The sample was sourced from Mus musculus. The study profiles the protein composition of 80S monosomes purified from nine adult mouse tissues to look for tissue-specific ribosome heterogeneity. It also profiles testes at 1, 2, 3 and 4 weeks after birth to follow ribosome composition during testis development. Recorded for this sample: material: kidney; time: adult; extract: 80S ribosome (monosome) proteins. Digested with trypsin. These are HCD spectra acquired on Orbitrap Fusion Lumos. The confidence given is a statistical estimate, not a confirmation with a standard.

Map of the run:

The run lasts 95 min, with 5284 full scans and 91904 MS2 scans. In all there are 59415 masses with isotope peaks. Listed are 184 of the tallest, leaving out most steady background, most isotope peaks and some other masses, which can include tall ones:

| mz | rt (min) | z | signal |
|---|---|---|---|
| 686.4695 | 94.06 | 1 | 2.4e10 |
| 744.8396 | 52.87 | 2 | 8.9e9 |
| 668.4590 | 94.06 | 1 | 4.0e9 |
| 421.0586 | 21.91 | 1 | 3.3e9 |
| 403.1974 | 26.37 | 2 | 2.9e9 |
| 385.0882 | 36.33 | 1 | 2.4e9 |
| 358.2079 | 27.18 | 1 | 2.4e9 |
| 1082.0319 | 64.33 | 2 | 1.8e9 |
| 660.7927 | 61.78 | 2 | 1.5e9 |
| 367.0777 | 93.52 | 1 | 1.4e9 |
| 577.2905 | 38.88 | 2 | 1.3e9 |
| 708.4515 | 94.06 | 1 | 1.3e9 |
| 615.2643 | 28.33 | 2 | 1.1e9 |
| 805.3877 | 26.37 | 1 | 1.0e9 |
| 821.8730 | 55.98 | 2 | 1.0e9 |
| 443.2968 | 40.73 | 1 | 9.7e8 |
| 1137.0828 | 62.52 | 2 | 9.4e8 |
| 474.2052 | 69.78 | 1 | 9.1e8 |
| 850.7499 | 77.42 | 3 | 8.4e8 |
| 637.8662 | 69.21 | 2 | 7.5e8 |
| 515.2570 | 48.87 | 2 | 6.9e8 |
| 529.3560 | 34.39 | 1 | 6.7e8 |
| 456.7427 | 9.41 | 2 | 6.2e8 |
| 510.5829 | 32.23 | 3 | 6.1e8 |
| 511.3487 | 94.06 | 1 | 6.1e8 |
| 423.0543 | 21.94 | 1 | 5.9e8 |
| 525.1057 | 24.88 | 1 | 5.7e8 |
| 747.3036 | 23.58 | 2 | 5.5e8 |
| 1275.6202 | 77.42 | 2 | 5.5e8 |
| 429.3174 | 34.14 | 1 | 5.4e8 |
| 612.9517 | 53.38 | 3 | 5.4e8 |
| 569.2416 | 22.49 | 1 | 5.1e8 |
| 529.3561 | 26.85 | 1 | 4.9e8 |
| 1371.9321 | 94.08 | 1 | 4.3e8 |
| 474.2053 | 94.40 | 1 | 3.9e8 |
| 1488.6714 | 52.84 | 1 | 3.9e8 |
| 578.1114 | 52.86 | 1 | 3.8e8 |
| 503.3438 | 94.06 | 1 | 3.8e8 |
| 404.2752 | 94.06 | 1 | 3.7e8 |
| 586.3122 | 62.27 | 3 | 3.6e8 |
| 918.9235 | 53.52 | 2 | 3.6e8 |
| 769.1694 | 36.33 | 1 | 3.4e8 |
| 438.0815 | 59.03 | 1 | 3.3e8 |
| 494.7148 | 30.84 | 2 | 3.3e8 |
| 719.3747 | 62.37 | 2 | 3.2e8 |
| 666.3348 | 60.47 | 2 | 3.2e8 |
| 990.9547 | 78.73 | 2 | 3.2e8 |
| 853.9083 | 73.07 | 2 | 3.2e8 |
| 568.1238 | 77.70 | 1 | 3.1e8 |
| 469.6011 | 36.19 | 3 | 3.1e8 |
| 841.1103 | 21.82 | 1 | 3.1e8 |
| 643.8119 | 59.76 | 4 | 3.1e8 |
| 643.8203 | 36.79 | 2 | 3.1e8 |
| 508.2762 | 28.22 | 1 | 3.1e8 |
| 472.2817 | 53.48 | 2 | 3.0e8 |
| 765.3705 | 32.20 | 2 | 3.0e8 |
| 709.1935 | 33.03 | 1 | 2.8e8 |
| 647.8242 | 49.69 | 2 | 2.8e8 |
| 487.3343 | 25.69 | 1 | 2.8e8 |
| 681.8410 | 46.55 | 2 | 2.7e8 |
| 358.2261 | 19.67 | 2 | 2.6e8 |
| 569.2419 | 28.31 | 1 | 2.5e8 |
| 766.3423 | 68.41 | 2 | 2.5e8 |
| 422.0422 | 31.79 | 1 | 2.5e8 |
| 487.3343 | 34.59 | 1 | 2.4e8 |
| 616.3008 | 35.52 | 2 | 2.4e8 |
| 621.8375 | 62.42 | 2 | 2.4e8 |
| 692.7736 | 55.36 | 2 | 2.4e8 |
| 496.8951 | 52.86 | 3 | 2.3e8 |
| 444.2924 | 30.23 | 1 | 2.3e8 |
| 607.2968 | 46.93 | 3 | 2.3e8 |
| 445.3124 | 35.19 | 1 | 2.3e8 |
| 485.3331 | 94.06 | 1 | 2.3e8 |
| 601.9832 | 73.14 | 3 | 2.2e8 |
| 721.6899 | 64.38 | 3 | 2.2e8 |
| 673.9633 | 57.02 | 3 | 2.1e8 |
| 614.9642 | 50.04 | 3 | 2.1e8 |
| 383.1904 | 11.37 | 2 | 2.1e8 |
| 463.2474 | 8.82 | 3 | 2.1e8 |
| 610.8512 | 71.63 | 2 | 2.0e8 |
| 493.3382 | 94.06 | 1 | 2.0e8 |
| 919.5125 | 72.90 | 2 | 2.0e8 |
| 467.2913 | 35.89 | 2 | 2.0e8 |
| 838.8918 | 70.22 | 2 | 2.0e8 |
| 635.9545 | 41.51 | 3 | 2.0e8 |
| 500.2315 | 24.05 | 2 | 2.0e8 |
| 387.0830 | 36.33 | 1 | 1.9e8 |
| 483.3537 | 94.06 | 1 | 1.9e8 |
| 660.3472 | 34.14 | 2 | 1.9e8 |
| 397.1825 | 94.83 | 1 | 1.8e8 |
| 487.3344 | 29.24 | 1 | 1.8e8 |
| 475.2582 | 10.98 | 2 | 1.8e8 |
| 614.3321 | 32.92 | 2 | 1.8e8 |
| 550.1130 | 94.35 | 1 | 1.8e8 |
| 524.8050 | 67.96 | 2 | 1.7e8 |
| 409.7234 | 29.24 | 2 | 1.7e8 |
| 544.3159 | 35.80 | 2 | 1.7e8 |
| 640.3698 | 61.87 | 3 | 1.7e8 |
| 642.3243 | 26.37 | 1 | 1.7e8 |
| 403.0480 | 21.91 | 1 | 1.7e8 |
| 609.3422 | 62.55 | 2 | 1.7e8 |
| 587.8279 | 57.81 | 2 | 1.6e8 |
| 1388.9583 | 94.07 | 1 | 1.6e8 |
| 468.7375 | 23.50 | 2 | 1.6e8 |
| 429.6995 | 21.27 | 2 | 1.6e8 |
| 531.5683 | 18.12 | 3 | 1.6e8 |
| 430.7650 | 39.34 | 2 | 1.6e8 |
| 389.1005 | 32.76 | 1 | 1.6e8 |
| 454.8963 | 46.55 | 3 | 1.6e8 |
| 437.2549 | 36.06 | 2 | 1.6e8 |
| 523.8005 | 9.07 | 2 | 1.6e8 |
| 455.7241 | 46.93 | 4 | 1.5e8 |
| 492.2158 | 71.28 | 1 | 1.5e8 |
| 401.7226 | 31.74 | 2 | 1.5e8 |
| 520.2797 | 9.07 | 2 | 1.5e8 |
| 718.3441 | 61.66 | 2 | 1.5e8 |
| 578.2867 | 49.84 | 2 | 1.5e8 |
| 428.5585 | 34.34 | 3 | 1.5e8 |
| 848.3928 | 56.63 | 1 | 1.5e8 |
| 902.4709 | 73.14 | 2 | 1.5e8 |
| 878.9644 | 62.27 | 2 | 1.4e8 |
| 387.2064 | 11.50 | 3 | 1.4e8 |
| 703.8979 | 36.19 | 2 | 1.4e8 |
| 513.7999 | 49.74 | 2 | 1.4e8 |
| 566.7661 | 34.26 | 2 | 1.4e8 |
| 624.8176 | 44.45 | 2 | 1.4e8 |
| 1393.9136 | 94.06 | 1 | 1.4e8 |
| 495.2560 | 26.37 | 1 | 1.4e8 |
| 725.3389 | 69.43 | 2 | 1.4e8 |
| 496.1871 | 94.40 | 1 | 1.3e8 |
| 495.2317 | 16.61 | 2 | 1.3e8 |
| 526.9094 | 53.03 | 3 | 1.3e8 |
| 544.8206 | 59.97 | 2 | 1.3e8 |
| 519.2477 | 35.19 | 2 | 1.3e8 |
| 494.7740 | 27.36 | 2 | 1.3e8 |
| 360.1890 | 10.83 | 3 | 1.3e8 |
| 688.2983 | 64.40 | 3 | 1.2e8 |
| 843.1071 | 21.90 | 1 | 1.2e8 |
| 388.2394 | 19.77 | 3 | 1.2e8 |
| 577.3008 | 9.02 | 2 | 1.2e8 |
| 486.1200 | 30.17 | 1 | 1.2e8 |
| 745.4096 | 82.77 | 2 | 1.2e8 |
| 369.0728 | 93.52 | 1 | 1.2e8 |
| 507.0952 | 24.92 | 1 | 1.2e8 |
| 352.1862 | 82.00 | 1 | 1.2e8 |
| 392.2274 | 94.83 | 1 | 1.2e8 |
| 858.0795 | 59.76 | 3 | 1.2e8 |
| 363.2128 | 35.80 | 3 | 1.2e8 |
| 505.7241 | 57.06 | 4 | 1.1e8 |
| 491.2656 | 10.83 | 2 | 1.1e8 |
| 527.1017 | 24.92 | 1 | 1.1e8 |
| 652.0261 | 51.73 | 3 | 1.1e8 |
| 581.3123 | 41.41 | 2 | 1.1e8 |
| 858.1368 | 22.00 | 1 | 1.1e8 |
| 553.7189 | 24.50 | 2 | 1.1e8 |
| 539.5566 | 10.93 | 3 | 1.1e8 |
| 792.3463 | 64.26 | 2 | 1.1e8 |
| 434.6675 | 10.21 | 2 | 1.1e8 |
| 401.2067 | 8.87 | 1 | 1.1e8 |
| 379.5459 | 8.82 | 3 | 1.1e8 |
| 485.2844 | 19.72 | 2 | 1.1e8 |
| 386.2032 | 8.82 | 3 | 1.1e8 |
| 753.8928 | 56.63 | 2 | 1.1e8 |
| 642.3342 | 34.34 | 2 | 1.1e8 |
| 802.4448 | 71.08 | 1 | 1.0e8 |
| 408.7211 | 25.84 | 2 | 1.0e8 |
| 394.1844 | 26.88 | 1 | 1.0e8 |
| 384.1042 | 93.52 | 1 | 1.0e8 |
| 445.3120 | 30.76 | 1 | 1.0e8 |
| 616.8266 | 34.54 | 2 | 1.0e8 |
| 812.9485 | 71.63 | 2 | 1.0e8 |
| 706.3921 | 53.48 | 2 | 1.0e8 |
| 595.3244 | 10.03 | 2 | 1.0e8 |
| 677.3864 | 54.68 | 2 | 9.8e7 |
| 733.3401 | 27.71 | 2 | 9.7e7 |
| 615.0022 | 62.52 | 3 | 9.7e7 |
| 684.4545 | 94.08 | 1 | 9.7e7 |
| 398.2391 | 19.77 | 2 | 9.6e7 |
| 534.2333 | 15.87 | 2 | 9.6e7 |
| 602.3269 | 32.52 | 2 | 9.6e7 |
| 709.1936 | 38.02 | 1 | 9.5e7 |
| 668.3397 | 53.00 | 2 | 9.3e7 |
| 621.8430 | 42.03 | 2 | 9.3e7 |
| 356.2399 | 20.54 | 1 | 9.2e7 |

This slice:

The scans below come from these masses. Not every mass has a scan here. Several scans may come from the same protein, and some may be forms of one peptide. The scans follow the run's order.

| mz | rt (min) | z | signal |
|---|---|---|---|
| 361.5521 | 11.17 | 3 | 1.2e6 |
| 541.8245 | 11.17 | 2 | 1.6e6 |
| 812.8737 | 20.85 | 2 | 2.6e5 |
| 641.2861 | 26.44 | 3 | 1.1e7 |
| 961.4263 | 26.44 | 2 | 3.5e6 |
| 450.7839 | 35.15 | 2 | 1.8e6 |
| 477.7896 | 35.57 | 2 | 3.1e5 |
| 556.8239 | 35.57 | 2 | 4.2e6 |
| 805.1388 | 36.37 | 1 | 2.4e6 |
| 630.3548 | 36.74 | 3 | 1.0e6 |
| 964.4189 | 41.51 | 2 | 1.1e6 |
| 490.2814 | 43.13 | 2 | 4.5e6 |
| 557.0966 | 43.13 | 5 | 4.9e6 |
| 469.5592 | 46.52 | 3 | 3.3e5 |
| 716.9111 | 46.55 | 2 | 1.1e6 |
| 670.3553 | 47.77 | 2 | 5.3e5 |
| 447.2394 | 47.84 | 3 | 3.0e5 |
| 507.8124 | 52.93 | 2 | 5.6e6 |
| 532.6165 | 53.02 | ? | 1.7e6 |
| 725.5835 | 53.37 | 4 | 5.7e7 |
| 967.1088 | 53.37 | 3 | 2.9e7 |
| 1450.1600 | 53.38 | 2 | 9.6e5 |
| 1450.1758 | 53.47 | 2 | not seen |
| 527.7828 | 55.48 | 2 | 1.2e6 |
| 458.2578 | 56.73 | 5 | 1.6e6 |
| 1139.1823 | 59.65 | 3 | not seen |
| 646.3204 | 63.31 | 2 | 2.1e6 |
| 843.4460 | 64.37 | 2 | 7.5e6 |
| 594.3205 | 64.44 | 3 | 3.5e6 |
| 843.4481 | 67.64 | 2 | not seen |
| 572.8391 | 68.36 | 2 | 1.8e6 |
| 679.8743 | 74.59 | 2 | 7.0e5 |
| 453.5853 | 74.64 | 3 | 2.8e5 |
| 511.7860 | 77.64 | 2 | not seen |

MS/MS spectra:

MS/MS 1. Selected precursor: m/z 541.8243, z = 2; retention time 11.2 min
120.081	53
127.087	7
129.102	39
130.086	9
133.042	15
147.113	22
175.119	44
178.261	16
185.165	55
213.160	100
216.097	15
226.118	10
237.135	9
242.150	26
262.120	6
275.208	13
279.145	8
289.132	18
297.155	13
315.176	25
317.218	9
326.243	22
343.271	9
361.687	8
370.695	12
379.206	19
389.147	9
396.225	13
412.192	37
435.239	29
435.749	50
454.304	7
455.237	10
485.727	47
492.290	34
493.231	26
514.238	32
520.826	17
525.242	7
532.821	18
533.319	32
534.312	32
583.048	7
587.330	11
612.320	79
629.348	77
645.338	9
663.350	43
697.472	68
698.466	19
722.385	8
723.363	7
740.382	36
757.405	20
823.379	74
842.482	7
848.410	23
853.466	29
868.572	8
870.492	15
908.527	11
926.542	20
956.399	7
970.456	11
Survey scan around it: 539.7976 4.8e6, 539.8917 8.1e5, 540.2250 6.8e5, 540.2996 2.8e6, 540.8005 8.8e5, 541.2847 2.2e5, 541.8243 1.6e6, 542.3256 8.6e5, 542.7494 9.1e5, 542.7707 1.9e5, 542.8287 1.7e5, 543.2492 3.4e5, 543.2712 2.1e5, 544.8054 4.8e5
Interpreted peaks: y1 = 175.119, y5 = 629.348, y5²⁺ = 315.176, y6 = 757.405, y6²⁺ = 379.206, y7 = 870.492, y7²⁺ = 435.749, y8²⁺ = 492.290, b2 = 213.160, b3 = 326.243, b4 = 454.304, b8 = 908.527, y5-NH3 = 612.320, y6-NH3 = 740.382, y6-NH3²⁺ = 370.695, y7-NH3 = 853.466, a2 = 185.165, parent-H2O²⁺ = 532.821, parent-NH3²⁺ = 533.319, QP internal = 226.118, IQ internal = 242.150, PSNR internal = 455.237
Proposed sequence: VLIQPSNRR
Chance of being right: 0.99
Source protein: Alpha-aminoadipic semialdehyde synthase, mitochondrial (Aass, Q99K67)

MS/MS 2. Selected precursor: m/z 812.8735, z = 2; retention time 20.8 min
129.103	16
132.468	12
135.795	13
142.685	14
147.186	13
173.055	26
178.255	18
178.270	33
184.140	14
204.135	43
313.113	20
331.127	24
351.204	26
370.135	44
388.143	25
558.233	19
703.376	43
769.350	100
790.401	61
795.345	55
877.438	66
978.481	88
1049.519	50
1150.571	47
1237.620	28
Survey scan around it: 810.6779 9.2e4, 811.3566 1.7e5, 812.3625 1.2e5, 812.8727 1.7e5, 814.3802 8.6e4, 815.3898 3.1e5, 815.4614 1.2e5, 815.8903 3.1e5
Interpreted peaks: y2 = 204.135, y9 = 703.376, y10 = 790.401, y11 = 877.438, y12 = 978.481, y13 = 1049.519, y14 = 1150.571, y15 = 1237.620, b1 = 173.055, b3 = 331.127, b4 = 388.143, y1-H2O = 129.103, b3-H2O = 313.113, b4-H2O = 370.135
Proposed sequence: (+43.01)-EGTGSTATSSGSAGGAVGK
Chance of being right: 0.85
Source protein: Eukaryotic translation initiation factor 3 subunit H (Eif3h, Q91WK2)

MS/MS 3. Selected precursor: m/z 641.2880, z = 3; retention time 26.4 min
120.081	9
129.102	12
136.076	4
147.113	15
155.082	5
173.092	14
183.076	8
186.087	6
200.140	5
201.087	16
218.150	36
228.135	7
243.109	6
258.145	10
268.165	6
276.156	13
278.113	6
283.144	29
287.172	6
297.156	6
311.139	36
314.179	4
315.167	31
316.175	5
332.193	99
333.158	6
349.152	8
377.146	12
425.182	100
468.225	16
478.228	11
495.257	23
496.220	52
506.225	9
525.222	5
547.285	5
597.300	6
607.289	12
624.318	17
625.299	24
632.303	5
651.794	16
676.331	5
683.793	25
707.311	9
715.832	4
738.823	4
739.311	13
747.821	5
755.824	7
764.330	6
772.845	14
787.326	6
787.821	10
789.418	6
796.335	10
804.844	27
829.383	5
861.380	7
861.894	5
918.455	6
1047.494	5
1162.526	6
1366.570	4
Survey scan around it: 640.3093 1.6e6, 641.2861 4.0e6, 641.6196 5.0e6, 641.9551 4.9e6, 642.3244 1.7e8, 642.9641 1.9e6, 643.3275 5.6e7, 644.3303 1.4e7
Interpreted peaks: y1 = 147.113, y2 = 276.156, y4 = 547.285, y5 = 676.331, y6 = 789.418, y7 = 918.455, y8 = 1047.494, y9 = 1162.526, y11 = 1366.570, y11²⁺ = 683.793, y12²⁺ = 747.821, y13²⁺ = 804.844, y14²⁺ = 861.380, b2 = 201.087, y1-H2O = 129.102, y2-H2O = 258.145, y11-CH4SO²⁺ = 651.794, y12-H2O²⁺ = 738.823, y12-NH3²⁺ = 739.311, y13-CH4SO²⁺ = 772.845, y13-NH3²⁺ = 796.335, y14-CH4SO²⁺ = 829.383, b2-H2O = 183.076, a2 = 173.092
Proposed sequence: EAINQGM(+15.99)DEELERDEK
Chance of being right: 0.99
Source protein: Pyruvate dehydrogenase E1 component subunit beta, mitochondrial (Pdhb, Q9D051)

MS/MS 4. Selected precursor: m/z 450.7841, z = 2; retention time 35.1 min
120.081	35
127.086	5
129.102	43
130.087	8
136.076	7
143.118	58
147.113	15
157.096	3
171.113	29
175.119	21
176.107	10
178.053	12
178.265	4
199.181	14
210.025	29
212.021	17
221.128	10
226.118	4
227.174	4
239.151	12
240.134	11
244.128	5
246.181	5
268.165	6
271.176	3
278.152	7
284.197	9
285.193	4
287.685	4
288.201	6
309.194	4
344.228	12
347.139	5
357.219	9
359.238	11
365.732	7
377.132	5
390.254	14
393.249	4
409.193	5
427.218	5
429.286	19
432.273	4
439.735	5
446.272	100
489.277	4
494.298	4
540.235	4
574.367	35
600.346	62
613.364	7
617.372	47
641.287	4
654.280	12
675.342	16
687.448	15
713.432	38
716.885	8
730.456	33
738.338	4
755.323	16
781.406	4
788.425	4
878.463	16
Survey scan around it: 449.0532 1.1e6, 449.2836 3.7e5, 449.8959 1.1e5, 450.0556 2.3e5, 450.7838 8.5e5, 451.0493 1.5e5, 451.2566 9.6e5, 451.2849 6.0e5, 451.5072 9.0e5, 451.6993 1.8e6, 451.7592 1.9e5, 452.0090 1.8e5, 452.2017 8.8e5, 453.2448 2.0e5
Interpreted peaks: y1 = 175.119, y2 = 288.201, y3 = 359.238, y4 = 446.272, y5 = 617.372, y6 = 730.456, y6²⁺ = 365.732, b2 = 171.113, b3 = 284.197, b6 = 613.364, y2-NH3 = 271.176, y5-NH3 = 600.346, y6-NH3 = 713.432, y6-NH3²⁺ = 357.219, a2 = 143.118, LI-CO internal = 199.181, LI internal = 227.174, IK(+43.01) internal = 285.193
Proposed sequence: GLIK(+43.01)SAIR
Chance of being right: 0.90
Source protein: Pyruvate dehydrogenase E1 component subunit beta, mitochondrial (Pdhb, Q9D051)

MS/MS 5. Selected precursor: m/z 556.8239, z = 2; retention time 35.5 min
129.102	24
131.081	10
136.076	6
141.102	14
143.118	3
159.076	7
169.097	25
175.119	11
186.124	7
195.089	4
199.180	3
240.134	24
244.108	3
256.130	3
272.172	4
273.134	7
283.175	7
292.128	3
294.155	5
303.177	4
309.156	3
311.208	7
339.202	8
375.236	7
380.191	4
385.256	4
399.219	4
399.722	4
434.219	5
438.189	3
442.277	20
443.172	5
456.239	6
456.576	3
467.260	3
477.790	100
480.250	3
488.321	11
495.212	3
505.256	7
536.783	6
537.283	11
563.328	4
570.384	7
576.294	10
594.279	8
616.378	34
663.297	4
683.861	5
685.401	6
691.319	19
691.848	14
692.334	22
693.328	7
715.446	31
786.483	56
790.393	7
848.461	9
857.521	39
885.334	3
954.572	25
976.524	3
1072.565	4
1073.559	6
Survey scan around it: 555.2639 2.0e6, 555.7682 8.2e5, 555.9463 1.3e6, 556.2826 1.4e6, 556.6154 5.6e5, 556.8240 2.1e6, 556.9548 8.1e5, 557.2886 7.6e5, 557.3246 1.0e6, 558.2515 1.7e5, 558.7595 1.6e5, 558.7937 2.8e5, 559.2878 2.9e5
Interpreted peaks: y1 = 175.119, y3 = 375.236, y4 = 488.321, y5 = 616.378, y6 = 715.446, y7 = 786.483, y8 = 857.521, y9 = 954.572, y9²⁺ = 477.790, b2 = 159.076, b3 = 256.130, b4-H2O = 309.156, b5-H2O = 380.191, a2 = 131.081, AP-CO internal = 141.102, AP internal = 169.097, APA internal = 240.134, PAAV internal = 339.202, PAAVQ internal = 467.260
Proposed sequence: SAPAAVQLTVR
Chance of being right: 0.99
Source protein: Pyruvate dehydrogenase E1 component subunit beta, mitochondrial (Pdhb, Q9D051)
Probably mixed in: NWHGVPGKVDAAMAGR (3+, m/z 555.95): y3 = 303.177, y4 = 434.219, b3 = 438.189, b4 = 495.212, y5 = 505.256, y6 = 576.294, b5 = 594.279, y7 = 691.319

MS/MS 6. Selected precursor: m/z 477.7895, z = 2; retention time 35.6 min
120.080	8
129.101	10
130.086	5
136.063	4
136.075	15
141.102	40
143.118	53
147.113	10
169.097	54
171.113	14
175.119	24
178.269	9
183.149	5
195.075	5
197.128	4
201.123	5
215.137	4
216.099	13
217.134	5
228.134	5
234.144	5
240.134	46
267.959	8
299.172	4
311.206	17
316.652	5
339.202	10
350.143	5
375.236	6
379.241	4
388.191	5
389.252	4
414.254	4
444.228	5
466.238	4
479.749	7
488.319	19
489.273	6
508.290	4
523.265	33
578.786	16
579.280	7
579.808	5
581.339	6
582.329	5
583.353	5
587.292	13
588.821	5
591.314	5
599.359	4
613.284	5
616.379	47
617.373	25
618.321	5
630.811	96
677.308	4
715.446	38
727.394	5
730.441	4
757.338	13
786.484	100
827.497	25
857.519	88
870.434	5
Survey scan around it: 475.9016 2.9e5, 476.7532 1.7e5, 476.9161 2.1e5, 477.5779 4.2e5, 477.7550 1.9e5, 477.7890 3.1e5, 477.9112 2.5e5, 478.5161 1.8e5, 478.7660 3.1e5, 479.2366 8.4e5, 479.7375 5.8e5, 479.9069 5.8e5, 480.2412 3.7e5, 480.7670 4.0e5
Compared with scan 5, this peptide measures about 158.07 Da lighter. The two peak together, so the shorter may have broken off the longer in the ion source. Recurring here: scan 5's y1, y3, y4, y5, y6, y7 and y8.
Interpreted peaks: y1 = 175.119, y3 = 375.236, y4 = 488.319, y5 = 616.379, y6 = 715.446, y7 = 786.484, y8 = 857.519, b2 = 169.097, b3 = 240.134, b4 = 339.202, a2 = 141.102, a4 = 311.206, AV-CO internal = 143.118, AV internal = 171.113, LT-H2O internal = 197.128, TV internal = 201.123, LT internal = 215.137, VQ internal = 228.134, AVQ internal = 299.172
Proposed sequence: PAAVQLTVR
Chance of being right: 0.99
Source protein: Pyruvate dehydrogenase E1 component subunit beta, mitochondrial (Pdhb, Q9D051)

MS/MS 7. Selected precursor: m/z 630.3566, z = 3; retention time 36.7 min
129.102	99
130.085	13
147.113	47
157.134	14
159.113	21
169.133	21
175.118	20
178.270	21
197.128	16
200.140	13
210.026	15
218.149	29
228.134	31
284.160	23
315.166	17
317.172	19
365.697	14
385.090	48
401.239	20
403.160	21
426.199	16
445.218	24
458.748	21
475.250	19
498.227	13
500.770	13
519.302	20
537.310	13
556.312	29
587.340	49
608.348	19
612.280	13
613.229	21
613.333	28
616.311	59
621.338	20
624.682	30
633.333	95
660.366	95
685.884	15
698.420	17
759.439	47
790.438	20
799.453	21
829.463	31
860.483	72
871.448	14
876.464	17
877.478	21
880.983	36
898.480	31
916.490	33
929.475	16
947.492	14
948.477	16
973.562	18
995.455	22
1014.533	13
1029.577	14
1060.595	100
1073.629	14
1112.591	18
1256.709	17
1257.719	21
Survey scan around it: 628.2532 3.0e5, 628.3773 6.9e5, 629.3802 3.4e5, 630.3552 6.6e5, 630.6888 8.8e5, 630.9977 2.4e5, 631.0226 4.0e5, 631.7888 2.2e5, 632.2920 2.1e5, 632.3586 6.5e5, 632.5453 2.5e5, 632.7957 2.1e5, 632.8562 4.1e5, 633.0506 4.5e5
Interpreted peaks: y1 = 147.113, y2 = 218.149, y4 = 475.250, y6 = 660.366, y7 = 759.439, y8 = 860.483, y9 = 973.562, y10 = 1060.595, y12 = 1256.709, y13²⁺ = 685.884, y15²⁺ = 799.453, y16²⁺ = 880.983, b4 = 519.302, b5 = 633.333, b5²⁺ = 317.172, b6²⁺ = 365.697, b7 = 829.463, b8 = 916.490, b8²⁺ = 458.748, b9 = 1029.577, y1-H2O = 129.102, y1-NH3 = 130.085, y2-H2O = 200.140, y15-H2O²⁺ = 790.438, b5-NH3 = 616.311, b8-H2O = 898.480, b10-H2O = 1112.591, parent-NH3³⁺ = 624.682, PV-CO internal = 169.133, PV internal = 197.128, NI internal = 228.134, PVS internal = 284.160, VSLT internal = 401.239, y12 iso1 = 1257.719
Proposed sequence: KYNINPVSLTVGKQEAK
Chance of being right: 0.99
Source protein: Alpha-aminoadipic semialdehyde synthase, mitochondrial (Aass, Q99K67)

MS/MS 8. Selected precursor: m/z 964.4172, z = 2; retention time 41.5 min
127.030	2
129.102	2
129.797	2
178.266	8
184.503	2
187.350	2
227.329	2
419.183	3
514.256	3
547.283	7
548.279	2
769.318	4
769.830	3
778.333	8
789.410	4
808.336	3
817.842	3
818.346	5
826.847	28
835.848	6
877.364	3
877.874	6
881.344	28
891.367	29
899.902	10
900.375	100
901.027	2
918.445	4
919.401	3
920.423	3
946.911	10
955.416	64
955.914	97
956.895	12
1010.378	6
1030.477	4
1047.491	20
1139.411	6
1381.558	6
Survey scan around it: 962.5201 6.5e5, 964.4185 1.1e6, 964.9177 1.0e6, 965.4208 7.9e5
Interpreted peaks: y4 = 547.283, y6 = 789.410, y7 = 918.445, y8 = 1047.491, b8 = 881.344, b9 = 1010.378, b10 = 1139.411, b12 = 1381.558, b13²⁺ = 769.318, b14²⁺ = 826.847, b15²⁺ = 891.367, y1-H2O = 129.102, y8-NH3 = 1030.477, b14-H2O²⁺ = 817.842, b14-NH3²⁺ = 818.346, parent-H2O²⁺ = 955.416, parent-NH3²⁺ = 955.914
Proposed sequence: EAINQGMDEELERDEK and a sodium ion in place of a proton (+21.982 Da), position not fixed by the fragments
Chance of being right: 0.40
Source protein: Pyruvate dehydrogenase E1 component subunit beta, mitochondrial (Pdhb, Q9D051), if the peptide is right

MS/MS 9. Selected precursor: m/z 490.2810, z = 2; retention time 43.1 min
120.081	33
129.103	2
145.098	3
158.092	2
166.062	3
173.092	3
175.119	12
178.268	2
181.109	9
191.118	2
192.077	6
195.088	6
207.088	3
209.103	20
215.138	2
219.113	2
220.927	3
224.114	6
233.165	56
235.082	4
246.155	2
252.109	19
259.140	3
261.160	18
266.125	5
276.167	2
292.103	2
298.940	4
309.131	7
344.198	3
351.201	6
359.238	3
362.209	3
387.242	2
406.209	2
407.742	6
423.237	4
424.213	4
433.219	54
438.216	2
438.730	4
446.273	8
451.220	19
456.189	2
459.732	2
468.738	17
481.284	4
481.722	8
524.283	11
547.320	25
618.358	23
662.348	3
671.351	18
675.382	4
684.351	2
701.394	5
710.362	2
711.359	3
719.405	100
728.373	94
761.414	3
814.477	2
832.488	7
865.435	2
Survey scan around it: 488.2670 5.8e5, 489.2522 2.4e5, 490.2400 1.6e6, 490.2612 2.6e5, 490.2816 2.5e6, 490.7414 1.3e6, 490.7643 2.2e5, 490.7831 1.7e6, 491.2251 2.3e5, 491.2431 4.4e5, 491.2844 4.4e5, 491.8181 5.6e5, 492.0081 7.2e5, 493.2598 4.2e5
Interpreted peaks: y1 = 175.119, y2 = 246.155, y3 = 359.238, y4 = 446.273, y5 = 547.320, y6 = 618.358, y7 = 719.405, y8 = 832.488, b2 = 261.160, b3 = 362.209, y1-NH3 = 158.092, y7-H2O = 701.394, y7-H2O²⁺ = 351.201, y8-H2O = 814.477, y8-H2O²⁺ = 407.742, b3-H2O = 344.198, a2 = 233.165, TA-CO internal = 145.098, TA internal = 173.092, LT internal = 215.138, immonium F = 120.081
Proposed sequence: FLTATSLAR
Chance of being right: 0.99
Source protein: Kynurenine/alpha-aminoadipate aminotransferase, mitochondrial (Aadat, Q9WVM8)

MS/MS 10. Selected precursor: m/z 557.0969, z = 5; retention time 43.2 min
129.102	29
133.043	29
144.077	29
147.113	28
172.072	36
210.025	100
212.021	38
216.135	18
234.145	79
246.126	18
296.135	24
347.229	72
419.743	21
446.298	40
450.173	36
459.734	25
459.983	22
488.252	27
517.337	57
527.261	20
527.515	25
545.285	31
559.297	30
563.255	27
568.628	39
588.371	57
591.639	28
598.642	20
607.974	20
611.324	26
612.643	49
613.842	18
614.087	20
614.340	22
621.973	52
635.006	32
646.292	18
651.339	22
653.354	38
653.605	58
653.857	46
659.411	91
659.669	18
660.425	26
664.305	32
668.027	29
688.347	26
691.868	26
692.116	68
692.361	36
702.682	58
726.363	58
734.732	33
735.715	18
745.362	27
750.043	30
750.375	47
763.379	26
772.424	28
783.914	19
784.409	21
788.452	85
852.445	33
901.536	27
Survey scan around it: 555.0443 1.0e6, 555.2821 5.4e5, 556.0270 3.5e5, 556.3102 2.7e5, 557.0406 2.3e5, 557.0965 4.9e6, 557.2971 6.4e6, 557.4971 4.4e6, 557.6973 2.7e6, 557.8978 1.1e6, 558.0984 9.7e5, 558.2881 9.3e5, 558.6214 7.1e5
Interpreted peaks: y1 = 147.113, y2 = 234.145, y3 = 347.229, y4 = 446.298, y5 = 517.337, y6 = 588.371, y7 = 659.411, y8 = 788.452, y9 = 901.536, y17³⁺ = 611.324, y18³⁺ = 635.006, y19³⁺ = 668.027, y21³⁺ = 734.732, y22³⁺ = 772.424, b1 = 172.072, y1-H2O = 129.102, y2-H2O = 216.135, b4-NH3 = 450.173, b5-NH3 = 563.255, b6-NH3 = 664.305, b7-NH3 = 763.379, b15-NH3²⁺ = 783.914, b16-NH3²⁺ = 852.445, a1 = 144.077, GTH internal = 296.135, immonium C(cam) = 133.043, b15-NH3²⁺ iso1 = 784.409
Proposed sequence: (+43.01)-QGTHITVVAHSRPVGHC(+57.02)LEAAAVLSK
Chance of being right: 0.30
Source protein: Pyruvate dehydrogenase E1 component subunit beta, mitochondrial (Pdhb, Q9D051), if the peptide is right

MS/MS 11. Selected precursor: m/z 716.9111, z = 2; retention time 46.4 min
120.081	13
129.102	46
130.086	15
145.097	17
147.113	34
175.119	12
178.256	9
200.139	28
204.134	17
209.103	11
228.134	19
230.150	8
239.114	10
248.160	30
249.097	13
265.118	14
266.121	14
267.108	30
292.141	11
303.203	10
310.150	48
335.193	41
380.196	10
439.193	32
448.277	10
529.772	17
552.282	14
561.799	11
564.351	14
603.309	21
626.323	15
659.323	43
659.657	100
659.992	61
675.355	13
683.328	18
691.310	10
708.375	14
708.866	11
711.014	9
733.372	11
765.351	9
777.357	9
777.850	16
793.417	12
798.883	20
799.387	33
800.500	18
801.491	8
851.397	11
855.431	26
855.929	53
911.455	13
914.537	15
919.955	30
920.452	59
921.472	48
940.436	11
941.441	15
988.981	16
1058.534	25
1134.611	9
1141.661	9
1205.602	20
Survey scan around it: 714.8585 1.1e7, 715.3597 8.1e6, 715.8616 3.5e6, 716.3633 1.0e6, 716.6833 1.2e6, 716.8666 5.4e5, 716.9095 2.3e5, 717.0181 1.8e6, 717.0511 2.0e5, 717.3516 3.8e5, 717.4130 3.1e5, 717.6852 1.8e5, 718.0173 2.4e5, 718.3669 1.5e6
Interpreted peaks: y1 = 147.113, y2 = 204.134, y3 = 303.203, y8 = 800.500, y9 = 914.537, y11 = 1141.661, y1-H2O = 129.102, y1-NH3 = 130.086
Proposed sequence: KYNINPVSLTVGK
Chance of being right: 0.90
Source protein: Alpha-aminoadipic semialdehyde synthase, mitochondrial (Aass, Q99K67)
Probably mixed in: TAHEIMVDEERQNFLSTK (3+, m/z 716.68): y2 = 248.160, b3 = 310.150, y3 = 335.193, b4 = 439.193, y4 = 448.277, b5 = 552.282

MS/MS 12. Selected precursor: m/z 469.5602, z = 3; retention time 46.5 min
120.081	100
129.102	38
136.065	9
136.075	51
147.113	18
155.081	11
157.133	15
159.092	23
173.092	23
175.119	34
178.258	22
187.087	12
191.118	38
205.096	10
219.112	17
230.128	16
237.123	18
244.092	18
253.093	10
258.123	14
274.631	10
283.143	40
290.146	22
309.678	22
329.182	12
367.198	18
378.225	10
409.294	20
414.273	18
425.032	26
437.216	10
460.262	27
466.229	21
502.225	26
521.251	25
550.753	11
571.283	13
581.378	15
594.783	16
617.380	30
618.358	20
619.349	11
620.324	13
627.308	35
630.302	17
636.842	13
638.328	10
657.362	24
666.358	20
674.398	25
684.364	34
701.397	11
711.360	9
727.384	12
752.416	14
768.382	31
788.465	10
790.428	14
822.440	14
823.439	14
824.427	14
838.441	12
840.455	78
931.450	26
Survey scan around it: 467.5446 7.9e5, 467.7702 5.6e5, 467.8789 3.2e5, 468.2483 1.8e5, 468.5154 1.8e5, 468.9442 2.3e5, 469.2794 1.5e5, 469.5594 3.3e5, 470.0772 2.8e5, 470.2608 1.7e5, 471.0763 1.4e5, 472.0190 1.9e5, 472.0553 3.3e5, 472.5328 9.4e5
Interpreted peaks: y1 = 147.113, y4 = 414.273, y6 = 711.360, y7 = 768.382, y8 = 931.450, y8²⁺ = 466.229, y10²⁺ = 594.783, y11²⁺ = 630.302, b2 = 219.112, b3 = 290.146, y1-H2O = 129.102, y9-NH3²⁺ = 550.753, a2 = 191.118, immonium F = 120.081, immonium Y = 136.075, immonium W = 159.092
Proposed sequence: FAAWYGHC(+57.02)PGLK
Chance of being right: 0.99
Source protein: Pyruvate dehydrogenase E1 component subunit beta, mitochondrial (Pdhb, Q9D051)

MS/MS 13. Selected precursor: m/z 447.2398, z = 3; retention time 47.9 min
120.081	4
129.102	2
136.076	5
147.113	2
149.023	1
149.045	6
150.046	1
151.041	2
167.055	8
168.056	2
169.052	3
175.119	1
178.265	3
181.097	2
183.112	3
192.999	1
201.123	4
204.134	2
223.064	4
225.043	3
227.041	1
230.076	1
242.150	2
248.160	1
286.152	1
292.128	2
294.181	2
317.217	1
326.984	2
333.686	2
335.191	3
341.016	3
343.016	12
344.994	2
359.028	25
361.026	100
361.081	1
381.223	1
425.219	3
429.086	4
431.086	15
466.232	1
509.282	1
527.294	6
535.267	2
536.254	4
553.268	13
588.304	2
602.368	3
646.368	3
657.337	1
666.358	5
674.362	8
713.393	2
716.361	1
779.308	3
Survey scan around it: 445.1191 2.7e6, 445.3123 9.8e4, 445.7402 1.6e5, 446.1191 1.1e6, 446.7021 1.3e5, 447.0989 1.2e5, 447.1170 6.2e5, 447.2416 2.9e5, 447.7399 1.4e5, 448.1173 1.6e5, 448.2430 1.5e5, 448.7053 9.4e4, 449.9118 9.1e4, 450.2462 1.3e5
Interpreted peaks: y1 = 147.113, y2 = 248.160, y3 = 335.191, y4 = 466.232, y5 = 553.268, y6 = 666.358, b2 = 286.152, b4 = 527.294, b5 = 674.362, y1-H2O = 129.102, b3-H2O = 381.223, b4-H2O = 509.282, b5-NH3 = 657.337, b10-H2O²⁺ = 588.304, a5 = 646.368, immonium F = 120.081
Proposed sequence: ERIQFLSMSTK
Chance of being right: 0.99
Source protein: Alpha-aminoadipic semialdehyde synthase, mitochondrial (Aass, Q99K67)

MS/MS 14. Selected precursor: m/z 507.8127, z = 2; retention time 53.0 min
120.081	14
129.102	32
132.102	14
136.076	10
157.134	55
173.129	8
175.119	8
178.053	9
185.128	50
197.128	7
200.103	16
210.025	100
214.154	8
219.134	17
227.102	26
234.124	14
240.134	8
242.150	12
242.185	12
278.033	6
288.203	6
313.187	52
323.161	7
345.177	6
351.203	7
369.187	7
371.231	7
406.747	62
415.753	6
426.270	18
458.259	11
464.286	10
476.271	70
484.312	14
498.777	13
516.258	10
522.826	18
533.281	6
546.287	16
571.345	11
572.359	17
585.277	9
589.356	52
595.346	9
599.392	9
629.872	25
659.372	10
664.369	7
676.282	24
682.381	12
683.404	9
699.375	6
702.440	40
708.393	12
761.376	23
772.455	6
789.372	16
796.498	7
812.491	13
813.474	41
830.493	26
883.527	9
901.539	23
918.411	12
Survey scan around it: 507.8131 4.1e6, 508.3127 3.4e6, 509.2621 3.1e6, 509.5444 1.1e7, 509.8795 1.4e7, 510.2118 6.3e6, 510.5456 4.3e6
Interpreted peaks: y1 = 132.102, y2 = 219.134, y4 = 476.271, y5 = 589.356, y6 = 702.440, y7 = 830.493, y7²⁺ = 415.753, y8 = 901.539, b2 = 185.128, b3 = 313.187, b4 = 426.270, b7 = 796.498, b8 = 883.527, y4-H2O = 458.259, y5-H2O = 571.345, y7-H2O = 812.491, y7-NH3 = 813.474, y7-H2O²⁺ = 406.747, a2 = 157.134, AQ internal = 200.103, QL-CO internal = 214.154, QL internal = 242.150, IK internal = 242.185, KES internal = 345.177, IKE internal = 371.231, LIKE internal = 484.312
Proposed sequence: LAQLIKESL
Chance of being right: 0.99
Source protein: Kynurenine/alpha-aminoadipate aminotransferase, mitochondrial (Aadat, Q9WVM8)

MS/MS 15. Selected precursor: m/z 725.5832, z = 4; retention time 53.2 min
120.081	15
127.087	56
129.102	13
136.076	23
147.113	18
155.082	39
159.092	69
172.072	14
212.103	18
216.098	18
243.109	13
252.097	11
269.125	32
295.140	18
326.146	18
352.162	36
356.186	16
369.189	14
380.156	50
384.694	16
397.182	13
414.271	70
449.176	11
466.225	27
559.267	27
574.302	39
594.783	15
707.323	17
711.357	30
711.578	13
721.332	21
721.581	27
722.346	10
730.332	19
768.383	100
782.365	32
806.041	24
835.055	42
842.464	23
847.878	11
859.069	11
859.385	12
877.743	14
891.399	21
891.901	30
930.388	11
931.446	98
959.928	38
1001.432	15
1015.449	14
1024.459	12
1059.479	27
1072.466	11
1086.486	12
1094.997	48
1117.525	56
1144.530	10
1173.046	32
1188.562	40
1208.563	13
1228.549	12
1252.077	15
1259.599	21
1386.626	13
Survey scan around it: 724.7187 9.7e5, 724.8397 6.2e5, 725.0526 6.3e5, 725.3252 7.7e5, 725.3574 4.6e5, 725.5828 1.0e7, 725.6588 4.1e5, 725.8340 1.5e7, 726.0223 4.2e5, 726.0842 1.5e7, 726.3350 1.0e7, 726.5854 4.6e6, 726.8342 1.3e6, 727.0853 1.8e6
Relative to scan 12, the neutral mass is about 1492.64 Da heavier. The peaks in common include that scan's y1, y4, y6, y7, y8, y8²⁺ and y10²⁺.
Interpreted peaks: y1 = 147.113, y4 = 414.271, y5 = 574.302, y6 = 711.357, y6²⁺ = 356.186, y7 = 768.383, y7²⁺ = 384.694, y8 = 931.446, y8²⁺ = 466.225, y9 = 1117.525, y9²⁺ = 559.267, y10 = 1188.562, y10²⁺ = 594.783, y11 = 1259.599, y14²⁺ = 847.878, y15²⁺ = 891.399, y16²⁺ = 959.928, y18²⁺ = 1059.479, y19³⁺ = 730.332, y20²⁺ = 1144.530, y21²⁺ = 1173.046, y22²⁺ = 1208.563, y22³⁺ = 806.041, y23²⁺ = 1252.077, y23³⁺ = 835.055, y25³⁺ = 877.743, b2 = 155.082, b3 = 269.125, b4 = 326.146, b5 = 397.182, b19²⁺ = 891.901, y1-H2O = 129.102, y17-NH3²⁺ = 1015.449, b3-NH3 = 252.097, b5-NH3 = 380.156, a2 = 127.087, a5 = 369.189, parent-NH3⁴⁺ = 721.332, NG internal = 172.072, PN internal = 212.103, SQ internal = 216.098, NGA internal = 243.109, immonium F = 120.081, immonium Y = 136.076, immonium W = 159.092, parent-NH3⁴⁺ iso1 = 721.581
Proposed sequence: GPNGASAGVAAQHSQC(+57.02)FAAWYGHC(+57.02)PGLK
Chance of being right: 0.99
Source protein: Pyruvate dehydrogenase E1 component subunit beta, mitochondrial (Pdhb, Q9D051)

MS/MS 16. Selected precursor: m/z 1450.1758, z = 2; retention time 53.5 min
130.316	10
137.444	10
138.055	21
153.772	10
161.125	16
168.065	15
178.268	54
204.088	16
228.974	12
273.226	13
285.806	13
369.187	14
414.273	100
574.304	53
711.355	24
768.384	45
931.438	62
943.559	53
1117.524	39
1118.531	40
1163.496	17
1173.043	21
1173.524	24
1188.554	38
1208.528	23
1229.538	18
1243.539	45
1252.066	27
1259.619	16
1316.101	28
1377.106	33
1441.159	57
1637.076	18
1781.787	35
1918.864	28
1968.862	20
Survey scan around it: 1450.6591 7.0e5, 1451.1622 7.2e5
Same neutral mass as scan 15, at another charge and at about the same time. Shared peaks include scan 15's y5, y7, y8, y9, y10, y11, y21²⁺ and y23²⁺.
Interpreted peaks: y4 = 414.273, y5 = 574.304, y7 = 768.384, y8 = 931.438, y9 = 1117.524, y10 = 1188.554, y11 = 1259.619, y15 = 1781.787, y16 = 1918.864, y21²⁺ = 1173.043, y23²⁺ = 1252.066, y25²⁺ = 1316.101, b9 = 711.355, b13 = 1118.531, b20 = 1968.862, b23²⁺ = 1163.496, b24²⁺ = 1243.539, b27²⁺ = 1377.106, parent-H2O²⁺ = 1441.159
Proposed sequence: GPNGASAGVAAQHSQC(+57.02)FAAWYGHC(+57.02)PGLK
Chance of being right: 0.90
Source protein: Pyruvate dehydrogenase E1 component subunit beta, mitochondrial (Pdhb, Q9D051)

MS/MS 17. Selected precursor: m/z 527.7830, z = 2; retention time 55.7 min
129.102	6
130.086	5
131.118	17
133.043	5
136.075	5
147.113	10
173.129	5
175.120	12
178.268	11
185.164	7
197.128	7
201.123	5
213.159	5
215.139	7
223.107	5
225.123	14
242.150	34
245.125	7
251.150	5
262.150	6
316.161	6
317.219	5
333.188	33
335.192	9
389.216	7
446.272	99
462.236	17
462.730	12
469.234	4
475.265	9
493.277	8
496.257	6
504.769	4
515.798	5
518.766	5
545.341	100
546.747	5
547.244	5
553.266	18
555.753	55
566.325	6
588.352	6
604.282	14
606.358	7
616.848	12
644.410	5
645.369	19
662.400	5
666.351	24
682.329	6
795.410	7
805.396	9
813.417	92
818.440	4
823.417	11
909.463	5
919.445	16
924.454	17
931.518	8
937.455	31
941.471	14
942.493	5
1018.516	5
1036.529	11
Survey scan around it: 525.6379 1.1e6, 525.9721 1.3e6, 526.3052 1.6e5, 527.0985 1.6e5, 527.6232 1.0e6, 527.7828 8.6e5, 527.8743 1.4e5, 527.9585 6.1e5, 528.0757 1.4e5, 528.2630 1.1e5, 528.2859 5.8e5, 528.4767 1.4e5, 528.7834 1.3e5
Compared with scan 13, the neutral mass is about 285.15 Da lighter. Shared peaks include that scan's y1, y3, y5 and y6. Shifted by that mass: scan 13's b4 to 242.150 (b2 here), b5 to 389.216 (b3 here).
Interpreted peaks: y1 = 147.113, y3 = 335.192, y5 = 553.266, y6 = 666.351, y7 = 813.417, y8 = 941.471, b2 = 242.150, b3 = 389.216, y1-H2O = 129.102, y1-NH3 = 130.086, y7-H2O = 795.410, y8-NH3 = 924.454, y8-H2O²⁺ = 462.236, y8-NH3²⁺ = 462.730, b2-NH3 = 225.123
Proposed sequence: IQFLSMSTK
Chance of being right: 0.99
Source protein: Alpha-aminoadipic semialdehyde synthase, mitochondrial (Aass, Q99K67)

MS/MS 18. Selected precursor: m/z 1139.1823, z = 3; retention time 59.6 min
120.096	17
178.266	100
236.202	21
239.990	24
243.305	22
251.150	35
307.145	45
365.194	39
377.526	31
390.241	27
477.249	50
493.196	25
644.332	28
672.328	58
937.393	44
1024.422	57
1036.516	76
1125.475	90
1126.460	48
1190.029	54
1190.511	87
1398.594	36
Interpreted peaks: y2 = 307.145, y4 = 477.249, y8 = 937.393, y9 = 1024.422, y10 = 1125.475, y12 = 1398.594, y21²⁺ = 1190.029, b2 = 251.150, b3 = 365.194, b9 = 1036.516
Proposed sequence: LHNPPTVNYPPNQGQMDLC(+57.02)ITSGC(+57.02)QDGLC(+57.02)K at M+1
Chance of being right: 0.80
Source protein: Kynurenine/alpha-aminoadipate aminotransferase, mitochondrial (Aadat, Q9WVM8), if the peptide is right

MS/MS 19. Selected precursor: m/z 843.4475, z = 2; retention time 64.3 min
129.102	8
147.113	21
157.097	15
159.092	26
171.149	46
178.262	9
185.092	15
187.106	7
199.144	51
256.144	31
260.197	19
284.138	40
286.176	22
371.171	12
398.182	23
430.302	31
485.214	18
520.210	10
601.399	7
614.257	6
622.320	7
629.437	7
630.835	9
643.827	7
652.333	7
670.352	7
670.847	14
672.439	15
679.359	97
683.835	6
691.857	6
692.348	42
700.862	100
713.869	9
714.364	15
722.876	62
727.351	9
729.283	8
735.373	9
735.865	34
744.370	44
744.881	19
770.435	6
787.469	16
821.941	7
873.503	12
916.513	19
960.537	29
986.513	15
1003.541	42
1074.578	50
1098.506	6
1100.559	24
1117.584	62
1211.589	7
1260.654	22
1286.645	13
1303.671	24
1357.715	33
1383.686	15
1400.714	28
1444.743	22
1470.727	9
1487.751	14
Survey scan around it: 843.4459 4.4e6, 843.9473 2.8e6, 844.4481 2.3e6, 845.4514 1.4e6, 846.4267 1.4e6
Interpreted peaks: y1 = 147.113, y2 = 260.197, y4 = 430.302, y5 = 601.399, y6 = 672.439, y7 = 787.469, y8 = 916.513, y9 = 1003.541, y10 = 1117.584, y11 = 1303.671, y11²⁺ = 652.333, y12 = 1400.714, y12²⁺ = 700.862, y13 = 1487.751, b2 = 199.144, b3 = 286.176, y1-H2O = 129.102, y7-NH3 = 770.435, y9-NH3 = 986.513, y10-NH3 = 1100.559, y11-NH3 = 1286.645, y11-NH3²⁺ = 643.827, y12-NH3 = 1383.686, y12-H2O²⁺ = 691.857, y12-NH3²⁺ = 692.348, y13-NH3 = 1470.727, y13-H2O²⁺ = 735.373, y13-NH3²⁺ = 735.865, a2 = 171.149, SP-CO internal = 157.097, SP internal = 185.092, VS internal = 187.106, PW-CO internal = 256.144, PW internal = 284.138, SPW internal = 371.171, PWN internal = 398.182, SPWN internal = 485.214, PWNSE internal = 614.257, PWNSED internal = 729.283, immonium W = 159.092
Proposed sequence: VVSPWNSEDAK(+43.01)GLIK
Chance of being right: 0.90
Source protein: Pyruvate dehydrogenase E1 component subunit beta, mitochondrial (Pdhb, Q9D051)

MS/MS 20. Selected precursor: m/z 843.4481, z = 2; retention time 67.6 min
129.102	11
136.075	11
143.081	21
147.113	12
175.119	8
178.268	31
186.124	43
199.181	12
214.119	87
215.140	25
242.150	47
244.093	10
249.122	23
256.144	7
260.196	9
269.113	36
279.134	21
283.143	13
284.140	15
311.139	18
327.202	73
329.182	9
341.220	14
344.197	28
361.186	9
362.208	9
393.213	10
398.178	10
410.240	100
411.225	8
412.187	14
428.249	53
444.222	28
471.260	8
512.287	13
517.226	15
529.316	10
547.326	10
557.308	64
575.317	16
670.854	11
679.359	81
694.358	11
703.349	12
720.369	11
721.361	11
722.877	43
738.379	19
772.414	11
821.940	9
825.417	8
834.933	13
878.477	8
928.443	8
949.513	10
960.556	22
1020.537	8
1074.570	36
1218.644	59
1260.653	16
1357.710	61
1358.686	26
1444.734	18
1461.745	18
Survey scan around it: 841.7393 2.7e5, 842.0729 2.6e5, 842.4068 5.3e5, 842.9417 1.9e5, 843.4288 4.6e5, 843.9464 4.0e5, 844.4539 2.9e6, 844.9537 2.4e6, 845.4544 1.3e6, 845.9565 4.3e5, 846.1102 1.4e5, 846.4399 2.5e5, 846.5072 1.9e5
Interpreted peaks: y1 = 147.113, y2 = 260.196, y10 = 1074.570, y11 = 1260.653, y12 = 1357.710, y12²⁺ = 679.359, y13 = 1444.734, y13²⁺ = 722.877, y14²⁺ = 772.414, b1 = 143.081, b2 = 242.150, b3 = 329.182, y1-H2O = 129.102, y8-H2O²⁺ = 428.249, y12-NH3²⁺ = 670.854, parent-NH3²⁺ = 834.933
Proposed sequence: (+43.01)-VVSPWNSEDAKGLIK
Chance of being right: 0.85
Source protein: Pyruvate dehydrogenase E1 component subunit beta, mitochondrial (Pdhb, Q9D051)

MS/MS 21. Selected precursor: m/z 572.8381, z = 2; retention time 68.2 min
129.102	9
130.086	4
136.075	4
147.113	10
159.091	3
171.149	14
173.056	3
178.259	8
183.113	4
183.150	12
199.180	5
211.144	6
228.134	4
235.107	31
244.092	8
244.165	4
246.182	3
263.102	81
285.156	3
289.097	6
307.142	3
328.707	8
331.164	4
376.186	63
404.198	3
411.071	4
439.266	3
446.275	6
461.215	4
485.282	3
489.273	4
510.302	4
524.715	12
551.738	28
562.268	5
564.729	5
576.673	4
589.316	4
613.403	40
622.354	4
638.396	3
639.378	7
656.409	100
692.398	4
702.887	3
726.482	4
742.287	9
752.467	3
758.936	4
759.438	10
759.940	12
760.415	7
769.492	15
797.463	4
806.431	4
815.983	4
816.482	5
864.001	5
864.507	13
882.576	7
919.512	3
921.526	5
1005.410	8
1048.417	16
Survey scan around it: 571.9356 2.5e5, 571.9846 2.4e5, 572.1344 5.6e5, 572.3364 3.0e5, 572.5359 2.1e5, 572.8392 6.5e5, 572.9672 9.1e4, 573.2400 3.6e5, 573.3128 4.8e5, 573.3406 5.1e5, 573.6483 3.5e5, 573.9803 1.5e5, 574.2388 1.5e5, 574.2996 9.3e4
Interpreted peaks: y1 = 147.113, y4 = 446.275, y6 = 656.409, y6²⁺ = 328.707, y7 = 769.492, y8 = 882.576, b2 = 263.102, b3 = 376.186, b4 = 489.273, y1-H2O = 129.102, y1-NH3 = 130.086, y6-NH3 = 639.378, y7-NH3 = 752.467, a2 = 235.107, IP-CO internal = 183.150, IP internal = 211.144, PIGK(+43.01) internal = 439.266, PIGK(+43.01)A internal = 510.302
Proposed sequence: DFLIPIGK(+43.01)AK
Chance of being right: 0.90
Source protein: Pyruvate dehydrogenase E1 component subunit beta, mitochondrial (Pdhb, Q9D051)

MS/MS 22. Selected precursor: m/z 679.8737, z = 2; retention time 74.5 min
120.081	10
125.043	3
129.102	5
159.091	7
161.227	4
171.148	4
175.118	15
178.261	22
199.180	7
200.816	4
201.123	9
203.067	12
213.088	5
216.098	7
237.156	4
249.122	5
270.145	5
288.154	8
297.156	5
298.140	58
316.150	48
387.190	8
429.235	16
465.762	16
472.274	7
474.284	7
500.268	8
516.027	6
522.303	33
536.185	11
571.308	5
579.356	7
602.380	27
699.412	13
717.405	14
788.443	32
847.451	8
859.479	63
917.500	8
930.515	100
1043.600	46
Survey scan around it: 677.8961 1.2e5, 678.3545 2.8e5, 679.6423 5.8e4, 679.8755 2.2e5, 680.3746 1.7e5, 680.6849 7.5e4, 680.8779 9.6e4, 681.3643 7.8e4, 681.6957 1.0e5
Interpreted peaks: y1 = 175.118, y3 = 474.284, y4 = 602.380, y5 = 717.405, y6 = 788.443, y7 = 859.479, y8 = 930.515, y8²⁺ = 465.762, y9 = 1043.600, y9²⁺ = 522.303, b2 = 203.067, b3 = 316.150, b4 = 429.235, b5 = 500.268, b6 = 571.308, b3-H2O = 298.140, a3 = 288.154, a5 = 472.274, SI internal = 201.123, immonium W = 159.091
Proposed sequence: DSILAAADKWLR
Chance of being right: 0.99
Source protein: Kynurenine/alpha-aminoadipate aminotransferase, mitochondrial (Aadat, Q9WVM8)

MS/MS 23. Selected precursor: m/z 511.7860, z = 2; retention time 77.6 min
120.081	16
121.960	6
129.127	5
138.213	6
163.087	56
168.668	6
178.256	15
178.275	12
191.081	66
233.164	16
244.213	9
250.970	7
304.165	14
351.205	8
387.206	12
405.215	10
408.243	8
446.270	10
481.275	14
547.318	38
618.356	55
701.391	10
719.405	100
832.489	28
Against scan 9, the neutral mass is about 43.01 Da heavier. Shared peaks include that scan's y4, y5, y6, y7 and y8. Shifted by that mass: scan 9's b2 to 304.165, b3 to 405.215.
Interpreted peaks: y4 = 446.270, y5 = 547.318, y6 = 618.356, y7 = 719.405, y8 = 832.489, b1 = 191.081, b2 = 304.165, b3 = 405.215, y7-H2O = 701.391, y7-H2O²⁺ = 351.205, b3-H2O = 387.206, a1 = 163.087, immonium F = 120.081
Proposed sequence: (+43.01)-FLTATSLAR
Chance of being right: 0.90
Source protein: Kynurenine/alpha-aminoadipate aminotransferase, mitochondrial (Aadat, Q9WVM8)

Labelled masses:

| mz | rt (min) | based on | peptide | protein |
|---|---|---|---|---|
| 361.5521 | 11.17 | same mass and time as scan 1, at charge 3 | VLIQPSNRR | Aass |
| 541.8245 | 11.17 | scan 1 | VLIQPSNRR | Aass |
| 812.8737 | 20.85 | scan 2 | (+43.01)-EGTGSTATSSGSAGGAVGK | Eif3h |
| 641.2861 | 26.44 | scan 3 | EAINQGM(+15.99)DEELERDEK | Pdhb |
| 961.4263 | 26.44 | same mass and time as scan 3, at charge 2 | EAINQGM(+15.99)DEELERDEK | Pdhb |
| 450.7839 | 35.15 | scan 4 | GLIK(+43.01)SAIR | Pdhb |
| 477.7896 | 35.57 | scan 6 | PAAVQLTVR | Pdhb |
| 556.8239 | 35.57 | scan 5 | SAPAAVQLTVR | Pdhb |
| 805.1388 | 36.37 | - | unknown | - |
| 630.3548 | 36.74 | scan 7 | KYNINPVSLTVGKQEAK | Aass |
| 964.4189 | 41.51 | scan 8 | EAINQGMDEELERDEK with a sodium ion in place of a proton (+21.982 Da); the site is not settled (only a guess) | Pdhb, if the peptide is right |
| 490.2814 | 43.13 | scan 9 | FLTATSLAR | Aadat |
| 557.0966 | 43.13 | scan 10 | (+43.01)-QGTHITVVAHSRPVGHC(+57.02)LEAAAVLSK (only a guess) | Pdhb, if the peptide is right |
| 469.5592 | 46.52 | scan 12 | FAAWYGHC(+57.02)PGLK | Pdhb |
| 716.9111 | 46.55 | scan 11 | KYNINPVSLTVGK | Aass |
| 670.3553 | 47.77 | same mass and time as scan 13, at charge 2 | ERIQFLSMSTK | Aass |
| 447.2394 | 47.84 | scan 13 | ERIQFLSMSTK | Aass |
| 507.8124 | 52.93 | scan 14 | LAQLIKESL | Aadat |
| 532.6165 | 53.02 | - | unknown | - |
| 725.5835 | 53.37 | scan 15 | GPNGASAGVAAQHSQC(+57.02)FAAWYGHC(+57.02)PGLK | Pdhb |
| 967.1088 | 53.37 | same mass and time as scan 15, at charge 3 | GPNGASAGVAAQHSQC(+57.02)FAAWYGHC(+57.02)PGLK | Pdhb |
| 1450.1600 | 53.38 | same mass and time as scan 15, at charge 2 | GPNGASAGVAAQHSQC(+57.02)FAAWYGHC(+57.02)PGLK | Pdhb |
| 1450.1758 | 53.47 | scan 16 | GPNGASAGVAAQHSQC(+57.02)FAAWYGHC(+57.02)PGLK | Pdhb |
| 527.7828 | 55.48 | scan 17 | IQFLSMSTK | Aass |
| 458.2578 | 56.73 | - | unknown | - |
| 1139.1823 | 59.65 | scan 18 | LHNPPTVNYPPNQGQMDLC(+57.02)ITSGC(+57.02)QDGLC(+57.02)K at M+1 (uncertain) | Aadat, if the peptide is right |
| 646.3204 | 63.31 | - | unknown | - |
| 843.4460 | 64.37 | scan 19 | VVSPWNSEDAK(+43.01)GLIK | Pdhb |
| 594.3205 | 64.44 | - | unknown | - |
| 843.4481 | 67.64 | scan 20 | (+43.01)-VVSPWNSEDAKGLIK | Pdhb |
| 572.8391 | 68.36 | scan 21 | DFLIPIGK(+43.01)AK | Pdhb |
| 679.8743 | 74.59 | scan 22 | DSILAAADKWLR | Aadat |
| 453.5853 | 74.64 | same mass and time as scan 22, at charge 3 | DSILAAADKWLR | Aadat |
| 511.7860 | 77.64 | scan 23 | (+43.01)-FLTATSLAR | Aadat |

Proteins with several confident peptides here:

- Scans 1, 7, 11, 13 and 17: 5 peptides of Alpha-aminoadipic semialdehyde synthase, mitochondrial (Aass, Q99K67). These scans cover residues 57-65, 470-480 and 523-539 of its 926 residues.
- Scans 3, 4, 5, 6, 12, 15, 16, 19, 20 and 21: 8 peptides of Pyruvate dehydrogenase E1 component subunit beta, mitochondrial (Pdhb, Q9D051). These scans cover residues 26-52, 146-192 and 220-229 of its 359 residues. Scans 8 and 10 may belong here too.
- Scans 9, 14, 22 and 23: 3 peptides of Kynurenine/alpha-aminoadipate aminotransferase, mitochondrial (Aadat, Q9WVM8). These scans cover residues 6-14, 331-342 and 417-425 of its 425 residues. Scan 18 may belong here too.